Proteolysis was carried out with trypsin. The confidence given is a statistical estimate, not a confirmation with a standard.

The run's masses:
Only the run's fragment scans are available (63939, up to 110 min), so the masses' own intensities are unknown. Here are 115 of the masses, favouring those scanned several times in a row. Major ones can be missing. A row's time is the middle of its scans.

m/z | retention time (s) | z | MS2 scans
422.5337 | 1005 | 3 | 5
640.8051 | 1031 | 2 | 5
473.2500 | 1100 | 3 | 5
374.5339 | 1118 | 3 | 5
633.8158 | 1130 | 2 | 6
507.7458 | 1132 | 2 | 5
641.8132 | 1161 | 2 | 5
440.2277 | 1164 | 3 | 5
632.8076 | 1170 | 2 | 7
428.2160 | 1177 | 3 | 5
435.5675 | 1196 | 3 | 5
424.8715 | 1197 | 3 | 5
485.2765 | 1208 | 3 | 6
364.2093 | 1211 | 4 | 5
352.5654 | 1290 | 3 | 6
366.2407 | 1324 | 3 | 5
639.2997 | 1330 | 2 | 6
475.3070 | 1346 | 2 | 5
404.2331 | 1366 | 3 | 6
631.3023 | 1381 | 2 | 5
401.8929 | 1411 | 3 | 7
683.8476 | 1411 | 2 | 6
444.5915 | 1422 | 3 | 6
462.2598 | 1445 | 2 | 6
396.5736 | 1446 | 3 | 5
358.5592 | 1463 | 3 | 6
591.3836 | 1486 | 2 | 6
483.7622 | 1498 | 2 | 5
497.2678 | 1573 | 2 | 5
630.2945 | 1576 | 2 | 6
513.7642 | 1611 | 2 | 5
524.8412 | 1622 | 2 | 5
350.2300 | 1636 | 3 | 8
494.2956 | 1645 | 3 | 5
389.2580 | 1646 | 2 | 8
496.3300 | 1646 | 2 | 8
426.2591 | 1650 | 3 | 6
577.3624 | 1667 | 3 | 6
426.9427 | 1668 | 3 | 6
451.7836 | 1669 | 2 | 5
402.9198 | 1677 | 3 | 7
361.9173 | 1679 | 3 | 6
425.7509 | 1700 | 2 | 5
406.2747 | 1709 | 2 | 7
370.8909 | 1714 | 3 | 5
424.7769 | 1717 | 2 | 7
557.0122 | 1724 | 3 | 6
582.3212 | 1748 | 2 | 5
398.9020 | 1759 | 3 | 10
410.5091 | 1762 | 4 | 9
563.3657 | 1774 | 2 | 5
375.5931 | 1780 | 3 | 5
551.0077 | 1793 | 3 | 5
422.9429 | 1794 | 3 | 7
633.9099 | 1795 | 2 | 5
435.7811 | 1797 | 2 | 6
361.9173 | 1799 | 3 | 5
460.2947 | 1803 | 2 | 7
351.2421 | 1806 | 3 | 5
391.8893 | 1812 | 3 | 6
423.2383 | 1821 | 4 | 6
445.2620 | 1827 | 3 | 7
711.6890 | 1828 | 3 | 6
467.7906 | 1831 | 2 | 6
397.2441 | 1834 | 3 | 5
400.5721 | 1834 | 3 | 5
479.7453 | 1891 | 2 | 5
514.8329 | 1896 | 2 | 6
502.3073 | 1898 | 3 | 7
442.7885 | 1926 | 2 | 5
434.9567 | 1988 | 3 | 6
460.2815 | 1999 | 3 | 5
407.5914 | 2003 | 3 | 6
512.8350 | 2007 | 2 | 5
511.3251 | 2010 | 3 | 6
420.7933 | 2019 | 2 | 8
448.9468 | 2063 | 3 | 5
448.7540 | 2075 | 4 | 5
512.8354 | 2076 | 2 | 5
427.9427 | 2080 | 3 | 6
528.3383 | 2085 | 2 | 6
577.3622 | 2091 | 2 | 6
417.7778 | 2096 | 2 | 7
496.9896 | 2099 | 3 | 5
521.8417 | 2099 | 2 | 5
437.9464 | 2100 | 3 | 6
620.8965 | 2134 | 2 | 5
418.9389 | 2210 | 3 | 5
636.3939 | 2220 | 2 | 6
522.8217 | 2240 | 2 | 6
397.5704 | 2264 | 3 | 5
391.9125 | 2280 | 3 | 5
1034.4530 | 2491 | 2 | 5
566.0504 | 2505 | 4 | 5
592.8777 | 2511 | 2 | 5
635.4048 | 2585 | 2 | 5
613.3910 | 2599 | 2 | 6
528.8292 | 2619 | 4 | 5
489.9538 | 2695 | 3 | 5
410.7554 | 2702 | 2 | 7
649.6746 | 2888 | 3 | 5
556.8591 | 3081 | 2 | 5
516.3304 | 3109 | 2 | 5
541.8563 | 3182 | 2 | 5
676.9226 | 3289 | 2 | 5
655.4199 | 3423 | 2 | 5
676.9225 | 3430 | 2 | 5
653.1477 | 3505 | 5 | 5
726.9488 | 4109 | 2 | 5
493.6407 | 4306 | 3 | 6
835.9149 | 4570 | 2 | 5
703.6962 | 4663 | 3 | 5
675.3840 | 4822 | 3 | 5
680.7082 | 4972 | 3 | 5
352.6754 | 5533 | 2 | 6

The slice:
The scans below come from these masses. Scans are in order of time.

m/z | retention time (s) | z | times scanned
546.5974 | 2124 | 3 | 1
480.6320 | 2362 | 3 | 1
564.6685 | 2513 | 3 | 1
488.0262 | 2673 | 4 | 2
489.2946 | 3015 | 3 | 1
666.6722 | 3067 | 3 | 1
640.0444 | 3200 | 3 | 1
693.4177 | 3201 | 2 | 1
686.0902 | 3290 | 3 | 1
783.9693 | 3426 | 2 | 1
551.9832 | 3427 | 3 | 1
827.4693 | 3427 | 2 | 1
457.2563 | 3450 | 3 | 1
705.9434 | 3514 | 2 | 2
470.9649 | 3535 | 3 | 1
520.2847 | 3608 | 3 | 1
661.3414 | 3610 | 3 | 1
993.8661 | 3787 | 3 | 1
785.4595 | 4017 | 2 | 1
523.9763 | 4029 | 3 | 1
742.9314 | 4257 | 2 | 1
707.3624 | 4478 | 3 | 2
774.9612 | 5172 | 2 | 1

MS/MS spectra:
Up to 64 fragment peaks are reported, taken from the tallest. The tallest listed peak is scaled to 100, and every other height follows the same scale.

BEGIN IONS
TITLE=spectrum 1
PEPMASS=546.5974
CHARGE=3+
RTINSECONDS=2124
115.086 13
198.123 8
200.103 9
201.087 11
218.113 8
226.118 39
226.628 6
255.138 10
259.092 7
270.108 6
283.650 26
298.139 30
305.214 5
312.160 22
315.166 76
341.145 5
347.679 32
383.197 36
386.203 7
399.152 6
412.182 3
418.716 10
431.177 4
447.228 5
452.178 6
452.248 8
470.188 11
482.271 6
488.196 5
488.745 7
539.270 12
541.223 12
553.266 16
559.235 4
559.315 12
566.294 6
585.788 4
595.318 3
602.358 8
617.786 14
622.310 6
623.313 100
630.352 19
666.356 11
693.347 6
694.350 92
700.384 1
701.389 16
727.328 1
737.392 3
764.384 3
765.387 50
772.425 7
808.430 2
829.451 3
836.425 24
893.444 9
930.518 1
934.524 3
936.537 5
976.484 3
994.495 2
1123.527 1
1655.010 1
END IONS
Hits: {"(+304.21)-M(+15.99)GGGAAAGTEEAPQA": "99%"}
Interpreted peaks:
198.123 int PQ-CO
200.103 y2-H2O
201.087 y2-NH3
218.113 y2
226.118 int PQ
259.092 int EE
298.139 y3-NH3
305.214 intact tag
315.166 y3
386.203 y4
431.177 int TEEA
452.248 b1
559.315 b4-CH4SO
566.294 b3
595.318 a4
623.313 b4
630.352 b5-CH4SO
666.356 a5
694.350 b5
701.389 b6-CH4SO
727.328 y7-H2O
737.392 a6
765.387 b6
772.425 b7-CH4SO
808.430 a7
829.451 b8-CH4SO
836.425 b7
893.444 b8
976.484 b9-H2O
994.495 b9
1123.527 b10

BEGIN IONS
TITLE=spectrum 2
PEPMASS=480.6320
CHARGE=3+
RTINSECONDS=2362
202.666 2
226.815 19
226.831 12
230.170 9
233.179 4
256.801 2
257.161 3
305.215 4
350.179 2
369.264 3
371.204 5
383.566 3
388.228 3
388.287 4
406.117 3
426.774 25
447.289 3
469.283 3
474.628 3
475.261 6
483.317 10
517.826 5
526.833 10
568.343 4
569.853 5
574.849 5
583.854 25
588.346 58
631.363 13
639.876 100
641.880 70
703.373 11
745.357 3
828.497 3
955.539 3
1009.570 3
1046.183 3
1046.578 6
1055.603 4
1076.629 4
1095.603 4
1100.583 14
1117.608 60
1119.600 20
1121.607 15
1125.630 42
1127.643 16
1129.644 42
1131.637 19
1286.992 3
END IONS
Hits: {"(+304.21)-K(+304.21)DISNVR": "98%"}
Interpreted peaks:
257.161 y2-NH3
305.215 intact tag
369.264 b1++
371.204 y3-NH3
388.228 y3
426.774 b2++
474.628 precursor-H2O+++
475.261 y4
483.317 b3++
517.826 b4-H2O++
526.833 b4++
574.849 b5-H2O++
583.854 b5++
588.346 y5
703.373 y6

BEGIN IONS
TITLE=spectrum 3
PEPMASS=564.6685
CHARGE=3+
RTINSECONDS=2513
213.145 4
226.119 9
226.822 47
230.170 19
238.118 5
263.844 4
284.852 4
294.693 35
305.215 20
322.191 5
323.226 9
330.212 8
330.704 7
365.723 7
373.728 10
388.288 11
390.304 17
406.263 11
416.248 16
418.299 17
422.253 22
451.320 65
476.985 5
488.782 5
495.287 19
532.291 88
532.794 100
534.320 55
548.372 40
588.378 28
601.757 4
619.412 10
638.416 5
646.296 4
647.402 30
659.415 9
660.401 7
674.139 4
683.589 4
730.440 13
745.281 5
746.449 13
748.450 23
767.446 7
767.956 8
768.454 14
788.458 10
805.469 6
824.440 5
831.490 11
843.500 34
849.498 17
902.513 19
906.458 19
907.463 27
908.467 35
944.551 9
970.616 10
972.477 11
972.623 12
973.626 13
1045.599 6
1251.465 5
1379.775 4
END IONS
Hits: {"(+304.21)-TQITTPSAHK(+304.21)": "99%"}
Interpreted peaks:
294.693 y2++
305.215 intact tag
330.212 y3++
373.728 y4++
406.263 b1
422.253 y5++
451.320 y1
534.320 b2
588.378 y2
619.412 a3
647.402 b3
659.415 y3
730.440 b4-H2O
746.449 y4
748.450 b4
831.490 b5-H2O
843.500 y5
849.498 b5
944.551 y6
1045.599 y7

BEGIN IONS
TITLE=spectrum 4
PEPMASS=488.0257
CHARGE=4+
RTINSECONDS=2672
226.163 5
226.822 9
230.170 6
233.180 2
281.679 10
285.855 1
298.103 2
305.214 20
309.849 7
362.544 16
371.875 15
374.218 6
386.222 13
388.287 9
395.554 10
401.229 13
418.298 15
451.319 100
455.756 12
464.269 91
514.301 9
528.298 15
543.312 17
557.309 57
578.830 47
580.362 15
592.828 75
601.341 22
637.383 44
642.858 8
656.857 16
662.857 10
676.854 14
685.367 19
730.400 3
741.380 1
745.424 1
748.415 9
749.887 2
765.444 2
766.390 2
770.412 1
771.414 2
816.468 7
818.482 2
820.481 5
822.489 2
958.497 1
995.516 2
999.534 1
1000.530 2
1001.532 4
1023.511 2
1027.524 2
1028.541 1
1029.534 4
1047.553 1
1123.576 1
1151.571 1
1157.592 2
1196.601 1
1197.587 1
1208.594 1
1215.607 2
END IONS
Hits: {"(+304.21)-LTHRDWAQGEK(+304.21)": "99%"}
Interpreted peaks:
226.163 y1++
281.679 y2-H2O++
305.214 intact tag
309.849 b5+++
371.875 b6+++
374.218 y4-H2O++
395.554 b7+++
418.298 b1
451.319 y1
455.756 b5-NH3++
464.269 b5++
557.309 b6++
580.362 y2
592.828 b7++
637.383 y3
656.857 b8++
676.854 b9-NH3++
685.367 b9++
741.380 b10-NH3++
748.415 y4-NH3
749.887 b10++
765.444 y4

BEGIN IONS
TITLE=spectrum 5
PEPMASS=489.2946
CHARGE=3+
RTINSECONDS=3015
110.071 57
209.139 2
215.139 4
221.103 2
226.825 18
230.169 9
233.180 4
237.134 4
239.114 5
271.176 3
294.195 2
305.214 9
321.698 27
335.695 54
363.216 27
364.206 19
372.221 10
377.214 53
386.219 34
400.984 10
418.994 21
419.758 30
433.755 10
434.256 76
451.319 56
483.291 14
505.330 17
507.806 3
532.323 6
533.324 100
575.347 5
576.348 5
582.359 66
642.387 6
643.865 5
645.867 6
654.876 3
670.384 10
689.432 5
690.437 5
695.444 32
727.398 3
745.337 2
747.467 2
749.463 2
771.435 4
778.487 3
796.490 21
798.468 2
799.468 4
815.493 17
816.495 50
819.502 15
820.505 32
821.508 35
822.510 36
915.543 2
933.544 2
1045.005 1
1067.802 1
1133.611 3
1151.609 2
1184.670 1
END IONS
Hits: {"(+304.21)-EVHTLMK(+304.21)": "99%"}
Interpreted peaks:
110.071 immonium H
209.139 int VH-CO
215.139 int TL
221.103 int HT-H2O
237.134 int VH
239.114 int HT
305.214 intact tag
335.695 b3++
377.214 b4-H2O++
386.219 b4++
433.755 b5-H2O++
434.256 b1
451.319 y1
483.291 precursor-H2O+++
505.330 a2
507.806 y6-H2O++
533.324 b2
582.359 y2
642.387 a3
670.384 b3
695.444 y3
771.435 b4
778.487 y4-H2O
796.490 y4
915.543 y5-H2O
933.544 y5

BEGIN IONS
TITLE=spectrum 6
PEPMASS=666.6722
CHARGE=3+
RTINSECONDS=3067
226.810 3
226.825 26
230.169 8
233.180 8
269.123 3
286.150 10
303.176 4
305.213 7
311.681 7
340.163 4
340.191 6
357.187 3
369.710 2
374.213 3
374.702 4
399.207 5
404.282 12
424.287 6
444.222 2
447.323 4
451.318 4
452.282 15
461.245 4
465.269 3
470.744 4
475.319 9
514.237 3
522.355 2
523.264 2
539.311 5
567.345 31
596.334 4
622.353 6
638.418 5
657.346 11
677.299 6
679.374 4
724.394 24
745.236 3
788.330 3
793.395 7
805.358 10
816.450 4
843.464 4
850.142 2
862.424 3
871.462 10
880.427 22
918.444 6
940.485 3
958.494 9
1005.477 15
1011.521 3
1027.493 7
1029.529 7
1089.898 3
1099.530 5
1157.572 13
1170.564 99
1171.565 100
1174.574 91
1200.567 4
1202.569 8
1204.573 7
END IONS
Hits: {"(+304.21)-GIM(+15.99)GSNISIQYDSHR": "90%"}
Interpreted peaks:
305.213 intact tag
399.207 y3
447.323 a2
475.319 b2
514.237 y4
622.353 b3
677.299 y5
679.374 b4
788.330 y6-NH3
805.358 y6
816.450 b6-CH4SO
918.444 y7
1005.477 y8
Probably mixed in: (+304.21)-FSGQFSAQR (2+, m/z 666.35): y2 303.176, y3 374.213, y4 461.245, b2 539.311, b3 596.334, b4 724.394, y7 793.395, b5 871.462, y8 880.427, b6 958.494, b7 1029.529

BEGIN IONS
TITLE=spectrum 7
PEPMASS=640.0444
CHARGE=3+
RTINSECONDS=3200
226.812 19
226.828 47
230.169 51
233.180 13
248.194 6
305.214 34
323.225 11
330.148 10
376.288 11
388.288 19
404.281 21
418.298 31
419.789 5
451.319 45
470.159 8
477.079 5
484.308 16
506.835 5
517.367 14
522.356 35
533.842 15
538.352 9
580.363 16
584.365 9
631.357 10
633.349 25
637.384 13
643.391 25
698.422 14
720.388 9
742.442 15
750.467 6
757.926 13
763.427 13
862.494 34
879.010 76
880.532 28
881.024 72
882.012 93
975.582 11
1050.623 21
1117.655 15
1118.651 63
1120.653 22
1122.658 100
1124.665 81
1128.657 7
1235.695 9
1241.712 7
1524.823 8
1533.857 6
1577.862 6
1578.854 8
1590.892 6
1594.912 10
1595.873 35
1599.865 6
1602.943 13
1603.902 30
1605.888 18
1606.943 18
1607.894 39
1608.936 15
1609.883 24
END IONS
Hits: {"(+304.21)-VNDSWK(+304.21)EK(+304.21)": "90%"}
Interpreted peaks:
305.214 intact tag
376.288 a1
404.281 b1
451.319 y1
506.835 y3++
580.363 y2
633.349 b3
643.391 y5++
720.388 b4
757.926 y7++

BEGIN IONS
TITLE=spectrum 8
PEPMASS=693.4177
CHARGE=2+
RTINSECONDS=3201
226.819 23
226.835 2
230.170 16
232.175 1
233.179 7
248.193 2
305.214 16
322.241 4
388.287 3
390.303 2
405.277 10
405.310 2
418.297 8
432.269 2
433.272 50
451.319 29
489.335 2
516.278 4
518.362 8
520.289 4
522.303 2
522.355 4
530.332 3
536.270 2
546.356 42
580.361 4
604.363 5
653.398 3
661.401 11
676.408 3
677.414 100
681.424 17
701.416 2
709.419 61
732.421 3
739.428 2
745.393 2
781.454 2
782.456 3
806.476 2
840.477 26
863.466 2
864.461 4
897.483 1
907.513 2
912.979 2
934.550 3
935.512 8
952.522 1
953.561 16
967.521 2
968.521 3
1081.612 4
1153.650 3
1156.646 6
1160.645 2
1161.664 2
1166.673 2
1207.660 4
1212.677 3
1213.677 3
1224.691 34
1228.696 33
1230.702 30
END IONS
Hits: {"(+304.21)-AGLM(+15.99)LEK(+304.21)": "85%", "another sequence or form": "15%"}
Interpreted peaks:
305.214 intact tag
405.277 a2
433.272 b2
451.319 y1
518.362 a3
546.356 b3
580.361 y2
806.476 b5
840.477 y4
935.512 b6
953.561 y5

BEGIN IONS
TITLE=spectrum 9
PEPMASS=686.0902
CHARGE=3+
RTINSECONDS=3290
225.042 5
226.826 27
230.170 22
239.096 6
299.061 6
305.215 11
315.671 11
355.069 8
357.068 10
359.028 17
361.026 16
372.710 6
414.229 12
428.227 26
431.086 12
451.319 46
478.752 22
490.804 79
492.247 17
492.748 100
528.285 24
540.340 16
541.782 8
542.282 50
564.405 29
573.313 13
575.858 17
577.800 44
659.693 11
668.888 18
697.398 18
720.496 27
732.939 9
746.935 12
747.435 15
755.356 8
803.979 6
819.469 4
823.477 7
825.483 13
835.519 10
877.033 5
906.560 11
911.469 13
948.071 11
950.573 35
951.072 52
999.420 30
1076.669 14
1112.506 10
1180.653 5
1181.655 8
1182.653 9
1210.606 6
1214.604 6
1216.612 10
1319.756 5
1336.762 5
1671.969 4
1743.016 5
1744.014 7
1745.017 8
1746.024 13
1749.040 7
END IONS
Hits: {"(+304.21)-K(+304.21)AGN(+0.98)VAADGVIK(+304.21)": "98%"}
Interpreted peaks:
305.215 intact tag
451.319 y1
490.804 b4++
540.340 b5++
564.405 y2
575.858 b6++
668.888 b8++
697.398 b9++
720.496 y4
746.935 b10++
747.435 b10++ 13C
835.519 y5
906.560 y6
1076.669 y8
1319.756 y11
1336.762 b8

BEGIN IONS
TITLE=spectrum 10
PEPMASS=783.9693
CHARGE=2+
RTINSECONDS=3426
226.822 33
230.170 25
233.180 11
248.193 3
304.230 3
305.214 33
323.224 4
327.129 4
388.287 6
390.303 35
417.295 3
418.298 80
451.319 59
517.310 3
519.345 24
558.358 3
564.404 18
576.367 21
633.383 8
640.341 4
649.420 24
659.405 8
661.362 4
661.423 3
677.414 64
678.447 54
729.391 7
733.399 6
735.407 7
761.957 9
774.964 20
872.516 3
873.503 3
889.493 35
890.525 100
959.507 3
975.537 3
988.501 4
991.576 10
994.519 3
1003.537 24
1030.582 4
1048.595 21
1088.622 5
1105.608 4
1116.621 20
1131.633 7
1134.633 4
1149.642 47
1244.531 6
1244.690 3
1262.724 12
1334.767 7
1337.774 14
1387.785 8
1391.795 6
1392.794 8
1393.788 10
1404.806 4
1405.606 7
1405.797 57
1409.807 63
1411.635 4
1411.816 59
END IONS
Hits: {"(+304.21)-ITGTPDNLK(+304.21)": "99%"}
Interpreted peaks:
305.214 intact tag
327.129 int PDN
390.303 a1
418.298 b1
451.319 y1
519.345 b2
558.358 b3-H2O
564.404 y2
576.367 b3
649.420 a4
659.405 b4-H2O
661.423 y3-NH3
677.414 b4
678.447 y3
774.964 precursor-H2O++
872.516 y5-H2O
873.503 y5-NH3
889.493 b6
890.525 y5
975.537 a7
991.576 y6
1003.537 b7
1030.582 y7-H2O
1048.595 y7
1088.622 a8
1116.621 b8
1131.633 y8-H2O
1149.642 y8

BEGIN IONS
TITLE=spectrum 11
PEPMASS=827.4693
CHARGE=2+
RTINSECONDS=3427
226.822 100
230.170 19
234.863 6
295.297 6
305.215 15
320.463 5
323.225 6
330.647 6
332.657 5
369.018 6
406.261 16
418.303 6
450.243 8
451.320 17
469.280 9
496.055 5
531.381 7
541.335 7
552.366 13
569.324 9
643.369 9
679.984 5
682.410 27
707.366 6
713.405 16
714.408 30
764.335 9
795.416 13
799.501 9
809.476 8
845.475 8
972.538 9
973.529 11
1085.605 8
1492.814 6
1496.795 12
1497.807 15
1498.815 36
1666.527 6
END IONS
Hits: {"(+304.21)-TYLYQETK(+304.21)": "99%"}
Interpreted peaks:
305.215 intact tag
406.261 b1
451.320 y1
541.335 a2
552.366 y2
569.324 b2
682.410 b3
809.476 y4
845.475 b4
972.538 y5
973.529 b5
1085.605 y6

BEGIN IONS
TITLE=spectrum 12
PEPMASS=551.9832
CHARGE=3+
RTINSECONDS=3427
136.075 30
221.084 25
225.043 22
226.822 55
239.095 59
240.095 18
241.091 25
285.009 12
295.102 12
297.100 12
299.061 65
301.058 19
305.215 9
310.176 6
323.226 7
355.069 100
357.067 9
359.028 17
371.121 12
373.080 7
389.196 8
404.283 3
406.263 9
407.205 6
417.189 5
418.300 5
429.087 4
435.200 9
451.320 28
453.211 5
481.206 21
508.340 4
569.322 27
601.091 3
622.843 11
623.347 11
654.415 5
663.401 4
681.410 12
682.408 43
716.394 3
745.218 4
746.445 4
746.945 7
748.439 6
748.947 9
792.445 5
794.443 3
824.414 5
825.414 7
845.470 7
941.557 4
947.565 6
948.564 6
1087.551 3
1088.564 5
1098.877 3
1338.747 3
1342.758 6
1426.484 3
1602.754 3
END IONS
Same neutral mass as scan 11, at another charge and at about the same time. The peaks in common include scan 11's b1, b2, b3, b4 and y1.
Hits: {"(+304.21)-TYLYQETK(+304.21)": "98%"}
Interpreted peaks:
136.075 immonium Y
305.215 intact tag
406.263 b1
451.320 y1
569.322 b2
654.415 a3
663.401 y3-H2O
681.410 y3
682.408 b3
792.445 y4-NH3
845.470 b4

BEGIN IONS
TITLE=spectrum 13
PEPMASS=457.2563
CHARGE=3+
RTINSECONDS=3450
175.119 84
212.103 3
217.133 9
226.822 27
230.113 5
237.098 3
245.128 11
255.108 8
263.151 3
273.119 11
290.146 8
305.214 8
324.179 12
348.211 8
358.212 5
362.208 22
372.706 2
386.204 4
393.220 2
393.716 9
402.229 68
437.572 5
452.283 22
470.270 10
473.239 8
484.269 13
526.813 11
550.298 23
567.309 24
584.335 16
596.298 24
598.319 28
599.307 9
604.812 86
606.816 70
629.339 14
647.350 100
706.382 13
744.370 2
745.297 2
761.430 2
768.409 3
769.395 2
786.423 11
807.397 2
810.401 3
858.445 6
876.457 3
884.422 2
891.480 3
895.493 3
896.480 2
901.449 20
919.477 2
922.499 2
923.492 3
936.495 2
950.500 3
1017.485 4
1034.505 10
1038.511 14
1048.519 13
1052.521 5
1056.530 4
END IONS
Hits: {"(+304.21)-FDRPFIDR": "99%"}
Interpreted peaks:
175.119 y1
217.133 int PF-CO
245.128 int PF
273.119 y2-NH3
290.146 y2
305.214 intact tag
324.179 y5++
358.212 int PFI
362.208 b3++
386.204 y3-NH3
393.220 y6-H2O++
393.716 y6-NH3++
402.229 y6++
452.283 b1
473.239 int PFID
484.269 b5++
550.298 y4
567.309 b2
598.319 b7++
629.339 y5-H2O
647.350 y5
706.382 b3-NH3
786.423 y6-NH3
901.449 y7-NH3
950.500 b5-NH3

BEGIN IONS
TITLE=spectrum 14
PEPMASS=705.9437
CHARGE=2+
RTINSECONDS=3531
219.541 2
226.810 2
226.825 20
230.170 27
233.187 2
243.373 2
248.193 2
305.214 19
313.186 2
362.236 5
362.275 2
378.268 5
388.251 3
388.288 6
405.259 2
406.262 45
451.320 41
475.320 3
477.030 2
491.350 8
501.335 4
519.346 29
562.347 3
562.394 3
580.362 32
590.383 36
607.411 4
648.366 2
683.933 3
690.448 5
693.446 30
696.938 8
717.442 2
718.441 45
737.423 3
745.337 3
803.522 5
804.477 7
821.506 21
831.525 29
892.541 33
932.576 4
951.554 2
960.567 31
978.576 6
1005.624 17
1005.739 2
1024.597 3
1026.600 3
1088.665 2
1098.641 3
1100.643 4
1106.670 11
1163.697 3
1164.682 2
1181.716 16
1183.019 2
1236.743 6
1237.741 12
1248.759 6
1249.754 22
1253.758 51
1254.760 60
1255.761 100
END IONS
Hits: {"(+304.21)-TIAQLEK(+304.21)": "99%"}
Interpreted peaks:
305.214 intact tag
313.186 int IAQ
378.268 a1
406.262 b1
451.320 y1
491.350 a2
501.335 b2-H2O
519.346 b2
562.347 y2-H2O
580.362 y2
590.383 b3
690.448 a4
693.446 y3
696.938 precursor-H2O++
718.441 b4
804.477 y4-NH3
821.506 y4
831.525 b5
892.541 y5
932.576 a6
960.567 b6
1005.624 y6

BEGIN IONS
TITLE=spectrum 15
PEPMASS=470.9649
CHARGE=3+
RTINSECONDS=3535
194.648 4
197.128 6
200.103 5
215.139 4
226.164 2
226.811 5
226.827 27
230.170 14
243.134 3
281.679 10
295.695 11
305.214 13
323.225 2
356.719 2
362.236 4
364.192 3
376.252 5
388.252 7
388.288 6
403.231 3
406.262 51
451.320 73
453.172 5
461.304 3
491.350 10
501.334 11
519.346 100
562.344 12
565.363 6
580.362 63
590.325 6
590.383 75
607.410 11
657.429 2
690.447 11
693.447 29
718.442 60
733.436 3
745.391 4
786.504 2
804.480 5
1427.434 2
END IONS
The same neutral mass as scan 14, in a different charge state and at about the same time. Recurring here: scan 14's b1, b2, b3, b4, y1, y2 and y3.
Hits: {"(+304.21)-TIAQLEK(+304.21)": "99%"}
Interpreted peaks:
200.103 int AQ
215.139 int LE-CO
226.164 y1++
243.134 int LE
281.679 y2-H2O++
305.214 intact tag
406.262 b1
451.320 y1
491.350 a2
501.334 b2-H2O
519.346 b2
580.362 y2
590.383 b3
690.447 a4
693.447 y3
718.442 b4
804.480 y4-NH3

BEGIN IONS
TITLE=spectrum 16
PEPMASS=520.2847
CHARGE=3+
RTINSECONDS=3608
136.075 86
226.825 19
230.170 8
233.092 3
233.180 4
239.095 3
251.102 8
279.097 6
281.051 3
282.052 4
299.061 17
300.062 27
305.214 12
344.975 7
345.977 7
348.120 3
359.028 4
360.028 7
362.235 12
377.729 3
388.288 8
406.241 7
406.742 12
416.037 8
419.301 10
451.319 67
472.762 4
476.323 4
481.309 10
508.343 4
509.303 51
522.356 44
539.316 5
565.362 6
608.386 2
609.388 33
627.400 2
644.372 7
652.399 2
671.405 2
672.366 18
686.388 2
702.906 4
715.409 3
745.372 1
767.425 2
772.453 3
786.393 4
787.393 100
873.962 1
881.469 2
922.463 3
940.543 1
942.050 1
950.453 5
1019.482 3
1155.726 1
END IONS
Hits: {"(+304.21)-GFYDYSAK(+304.21)": "99%"}
Interpreted peaks:
136.075 immonium Y
233.092 int YS-H2O
251.102 int YS
279.097 int YD
305.214 intact tag
362.235 b1
451.319 y1
481.309 a2
509.303 b2
522.356 y2
609.388 y3
644.372 a3
672.366 b3
772.453 y4
787.393 b4
922.463 a5
950.453 b5
1019.482 b6-H2O

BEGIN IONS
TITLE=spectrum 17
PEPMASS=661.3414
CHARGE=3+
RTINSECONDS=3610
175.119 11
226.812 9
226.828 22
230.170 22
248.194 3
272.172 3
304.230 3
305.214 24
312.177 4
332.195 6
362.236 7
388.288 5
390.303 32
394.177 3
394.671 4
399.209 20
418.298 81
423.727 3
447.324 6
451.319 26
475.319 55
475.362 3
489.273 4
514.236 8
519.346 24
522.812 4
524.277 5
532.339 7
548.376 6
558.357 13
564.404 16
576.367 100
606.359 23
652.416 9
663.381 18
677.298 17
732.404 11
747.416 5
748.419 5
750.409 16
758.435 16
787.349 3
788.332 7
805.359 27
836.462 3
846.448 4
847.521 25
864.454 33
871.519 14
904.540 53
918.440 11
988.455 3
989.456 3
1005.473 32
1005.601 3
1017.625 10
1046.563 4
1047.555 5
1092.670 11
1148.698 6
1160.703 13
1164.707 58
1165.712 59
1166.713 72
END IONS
Relative to scan 6, the neutral mass is about 15.99 Da lighter. Recurring here: that scan's b2, y3, y4, y5, y6, y7 and y8. Moved by the same mass: scan 6's b3 to 606.359, b4 to 663.381.
Hits: {"(+304.21)-GIMGSNISIQYDSHR": "99%"}
Interpreted peaks:
175.119 y1
305.214 intact tag
312.177 y2
362.236 b1
394.177 y6-H2O++
394.671 y6-NH3++
399.209 y3
447.324 a2
475.319 b2
514.236 y4
606.359 b3
663.381 b4
677.298 y5
732.404 b5-H2O
750.409 b5
787.349 y6-H2O
788.332 y6-NH3
805.359 y6
836.462 a6
846.448 b6-H2O
864.454 b6
918.440 y7
988.455 y8-NH3
989.456 y8-NH3 13C
1005.473 y8
1046.563 b8-H2O

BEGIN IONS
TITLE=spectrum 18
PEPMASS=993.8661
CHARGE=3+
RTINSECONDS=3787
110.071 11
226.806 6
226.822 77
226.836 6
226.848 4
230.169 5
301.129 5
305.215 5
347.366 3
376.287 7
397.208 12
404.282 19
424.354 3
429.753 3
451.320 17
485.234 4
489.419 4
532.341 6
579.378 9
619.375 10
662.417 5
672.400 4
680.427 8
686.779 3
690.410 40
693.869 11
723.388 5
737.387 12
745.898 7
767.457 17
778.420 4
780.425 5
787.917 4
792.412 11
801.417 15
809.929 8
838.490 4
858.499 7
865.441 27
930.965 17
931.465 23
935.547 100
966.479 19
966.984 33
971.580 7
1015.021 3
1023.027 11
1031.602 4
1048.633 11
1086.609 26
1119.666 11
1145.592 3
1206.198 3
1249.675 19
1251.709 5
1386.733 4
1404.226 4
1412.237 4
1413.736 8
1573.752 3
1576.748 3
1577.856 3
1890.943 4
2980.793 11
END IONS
Hits: {"(+304.21)-VGASAPAIDYHSQQMALPASTQK(+304.21)": "99%"}
Interpreted peaks:
110.071 immonium H
301.129 int YH
305.215 intact tag
376.287 a1
397.208 int PAID
404.282 b1
451.320 y1
485.234 int PASTQ
532.341 b3
579.378 y2
619.375 b4
662.417 y3-H2O
672.400 b5-H2O
680.427 y3
690.410 b5
693.869 b11++
737.387 b12++
767.457 y4
792.412 b13-H2O++
801.417 b13++
838.490 y5
858.499 b7
865.441 b14++
930.965 b15++
931.465 b15++ 13C
935.547 y6
966.479 b16++
966.984 b16++ 13C
971.580 b8
1023.027 b17++
1031.602 y7-NH3
1048.633 y7
1086.609 b9
1119.666 y8
1145.592 y18++
1249.675 b10
1386.733 b11

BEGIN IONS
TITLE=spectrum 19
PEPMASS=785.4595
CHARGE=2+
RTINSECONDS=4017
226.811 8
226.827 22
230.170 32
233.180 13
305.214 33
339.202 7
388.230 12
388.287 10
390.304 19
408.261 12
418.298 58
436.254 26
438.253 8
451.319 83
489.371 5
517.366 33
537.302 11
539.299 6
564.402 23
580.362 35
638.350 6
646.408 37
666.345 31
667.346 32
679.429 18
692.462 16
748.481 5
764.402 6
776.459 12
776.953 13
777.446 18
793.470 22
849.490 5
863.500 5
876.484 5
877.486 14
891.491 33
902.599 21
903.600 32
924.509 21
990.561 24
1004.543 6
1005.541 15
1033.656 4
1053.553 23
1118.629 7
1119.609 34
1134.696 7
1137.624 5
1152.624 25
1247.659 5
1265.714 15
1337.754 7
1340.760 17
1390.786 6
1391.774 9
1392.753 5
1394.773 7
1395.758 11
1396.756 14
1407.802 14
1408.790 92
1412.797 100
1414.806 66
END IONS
Hits: {"(+304.21)-LVEMNVEK(+304.21)": "99%"}
Interpreted peaks:
305.214 intact tag
390.304 a1
418.298 b1
451.319 y1
489.371 a2
517.366 b2
580.362 y2
646.408 b3
679.429 y3
776.459 precursor-H2O++
776.953 precursor-NH3++
777.446 b4
793.470 y4
863.500 a5
891.491 b5
924.509 y5
990.561 b6
1053.553 y6
1119.609 b7
1152.624 y7
Probably mixed in: (+304.21)-MTEPIQIK(+304.21) (2+, m/z 784.47): b2 537.302, y2 564.402, b3 666.345, y3 692.462, b5 876.484, y5 902.599, b6 1004.543

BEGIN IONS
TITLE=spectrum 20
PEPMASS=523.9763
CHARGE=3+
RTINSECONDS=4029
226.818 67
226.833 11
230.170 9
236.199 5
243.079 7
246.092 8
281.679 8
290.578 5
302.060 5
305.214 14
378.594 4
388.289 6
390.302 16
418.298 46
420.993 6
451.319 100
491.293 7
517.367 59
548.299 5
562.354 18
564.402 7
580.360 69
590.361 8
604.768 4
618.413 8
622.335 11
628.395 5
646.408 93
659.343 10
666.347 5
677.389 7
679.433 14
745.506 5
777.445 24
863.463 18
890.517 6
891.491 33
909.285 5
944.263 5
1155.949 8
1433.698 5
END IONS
The same neutral mass as scan 19, in a different charge state and at about the same time. Shared peaks include that scan's b1, b2, b3, b4, b5, y1, y2 and y3.
Hits: {"(+304.21)-LVEMNVEK(+304.21)": "99%"}
Interpreted peaks:
246.092 int MN
281.679 y2-H2O++
305.214 intact tag
390.302 a1
418.298 b1
451.319 y1
517.367 b2
562.354 y2-H2O
580.360 y2
618.413 a3
628.395 b3-H2O
646.408 b3
679.433 y3
777.445 b4
891.491 b5

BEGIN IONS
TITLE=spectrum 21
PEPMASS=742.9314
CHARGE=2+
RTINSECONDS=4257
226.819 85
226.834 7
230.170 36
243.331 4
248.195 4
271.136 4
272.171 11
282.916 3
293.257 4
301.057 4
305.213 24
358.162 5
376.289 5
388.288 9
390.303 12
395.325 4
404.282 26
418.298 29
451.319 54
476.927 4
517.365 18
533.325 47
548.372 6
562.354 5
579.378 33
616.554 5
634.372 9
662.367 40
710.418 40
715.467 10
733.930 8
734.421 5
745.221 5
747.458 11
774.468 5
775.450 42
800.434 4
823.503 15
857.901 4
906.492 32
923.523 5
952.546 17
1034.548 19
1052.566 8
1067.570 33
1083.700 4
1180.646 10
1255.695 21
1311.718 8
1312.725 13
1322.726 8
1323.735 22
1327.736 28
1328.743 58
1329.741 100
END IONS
Hits: {"(+304.21)-IDELMQK(+304.21)": "98%"}
Interpreted peaks:
305.213 intact tag
358.162 int DEL
390.303 a1
418.298 b1
451.319 y1
533.325 b2
562.354 y2-NH3
579.378 y2
634.372 a3
662.367 b3
710.418 y3
733.930 precursor-H2O++
734.421 precursor-NH3++
747.458 a4
775.450 b4
823.503 y4
906.492 b5
952.546 y5
1034.548 b6
1067.570 y6

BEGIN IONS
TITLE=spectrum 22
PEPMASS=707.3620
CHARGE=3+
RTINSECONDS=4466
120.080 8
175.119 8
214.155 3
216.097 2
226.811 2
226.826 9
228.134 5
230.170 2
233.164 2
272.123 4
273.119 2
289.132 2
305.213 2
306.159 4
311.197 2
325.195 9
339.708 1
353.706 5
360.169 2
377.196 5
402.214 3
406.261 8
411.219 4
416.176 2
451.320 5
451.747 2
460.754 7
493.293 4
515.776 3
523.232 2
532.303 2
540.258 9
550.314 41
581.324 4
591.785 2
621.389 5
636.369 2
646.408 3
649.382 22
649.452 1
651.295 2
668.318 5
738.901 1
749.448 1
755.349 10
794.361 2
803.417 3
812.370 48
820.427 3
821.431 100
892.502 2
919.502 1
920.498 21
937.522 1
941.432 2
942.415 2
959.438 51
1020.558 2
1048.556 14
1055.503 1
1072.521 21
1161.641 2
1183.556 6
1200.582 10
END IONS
Hits: {"(+304.21)-TSGVGDVQLFGSQYAMR": "99%"}
Interpreted peaks:
120.080 immonium F
175.119 y1
216.097 int SQ
228.134 int VQ
272.123 int VGD
273.119 int GSQ
289.132 y2-NH3
305.213 intact tag
306.159 y2
360.169 y3-NH3
377.196 y3
406.261 b1
493.293 b2
523.232 y4-NH3
532.303 b3-H2O
540.258 y4
550.314 b3
591.785 y10-H2O++
621.389 a4
649.382 b4
651.295 y5-NH3
668.318 y5
755.349 y6
794.361 y7-H2O
803.417 b6-H2O
812.370 y7
821.431 b6
892.502 a7
920.498 b7
941.432 y8-H2O
942.415 y8-NH3
959.438 y8
1020.558 a8
1048.556 b8
1055.503 y9-NH3
1072.521 y9
1161.641 b9
1183.556 y10-NH3
1200.582 y10

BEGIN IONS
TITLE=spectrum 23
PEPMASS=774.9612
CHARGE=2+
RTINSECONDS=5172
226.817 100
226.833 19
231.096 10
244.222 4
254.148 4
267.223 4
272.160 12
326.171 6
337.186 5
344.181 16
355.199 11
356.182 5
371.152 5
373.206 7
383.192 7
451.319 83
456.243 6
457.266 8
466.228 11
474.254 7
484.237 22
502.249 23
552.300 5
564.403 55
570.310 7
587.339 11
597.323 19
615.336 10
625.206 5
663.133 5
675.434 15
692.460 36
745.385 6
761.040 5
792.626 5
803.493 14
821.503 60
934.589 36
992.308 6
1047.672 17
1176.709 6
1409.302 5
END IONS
Hits: {"TGITELLEQIK(+304.21)": "99%"}
Interpreted peaks:
231.096 int TE
254.148 b3-H2O
272.160 b3
326.171 int ITE-H2O
344.181 int ITE
355.199 b4-H2O
373.206 b4
451.319 y1
457.266 int ITEL
474.254 a5
484.237 b5-H2O
502.249 b5
564.403 y2
587.339 a6
597.323 b6-H2O
615.336 b6
675.434 y3-NH3
692.460 y3
803.493 y4-H2O
821.503 y4
934.589 y5
1047.672 y6
1176.709 y7

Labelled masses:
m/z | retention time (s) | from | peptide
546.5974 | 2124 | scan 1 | (+304.21)-M(+15.99)GGGAAAGTEEAPQA
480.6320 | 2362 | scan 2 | (+304.21)-K(+304.21)DISNVR
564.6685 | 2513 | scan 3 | (+304.21)-TQITTPSAHK(+304.21)
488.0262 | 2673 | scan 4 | (+304.21)-LTHRDWAQGEK(+304.21)
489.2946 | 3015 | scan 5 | (+304.21)-EVHTLMK(+304.21)
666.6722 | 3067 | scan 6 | (+304.21)-GIM(+15.99)GSNISIQYDSHR
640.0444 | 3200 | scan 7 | (+304.21)-VNDSWK(+304.21)EK(+304.21)
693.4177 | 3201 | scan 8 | (+304.21)-AGLM(+15.99)LEK(+304.21)
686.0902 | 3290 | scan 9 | (+304.21)-K(+304.21)AGN(+0.98)VAADGVIK(+304.21)
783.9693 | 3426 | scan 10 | (+304.21)-ITGTPDNLK(+304.21)
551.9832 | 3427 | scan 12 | (+304.21)-TYLYQETK(+304.21)
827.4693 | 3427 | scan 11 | (+304.21)-TYLYQETK(+304.21)
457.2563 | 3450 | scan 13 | (+304.21)-FDRPFIDR
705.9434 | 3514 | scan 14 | (+304.21)-TIAQLEK(+304.21)
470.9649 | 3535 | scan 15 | (+304.21)-TIAQLEK(+304.21)
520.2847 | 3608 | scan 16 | (+304.21)-GFYDYSAK(+304.21)
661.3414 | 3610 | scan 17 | (+304.21)-GIMGSNISIQYDSHR
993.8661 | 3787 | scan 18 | (+304.21)-VGASAPAIDYHSQQMALPASTQK(+304.21)
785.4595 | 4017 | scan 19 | (+304.21)-LVEMNVEK(+304.21)
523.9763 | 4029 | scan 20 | (+304.21)-LVEMNVEK(+304.21)
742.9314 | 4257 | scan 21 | (+304.21)-IDELMQK(+304.21)
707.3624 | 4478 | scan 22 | (+304.21)-TSGVGDVQLFGSQYAMR
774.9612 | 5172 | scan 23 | TGITELLEQIK(+304.21)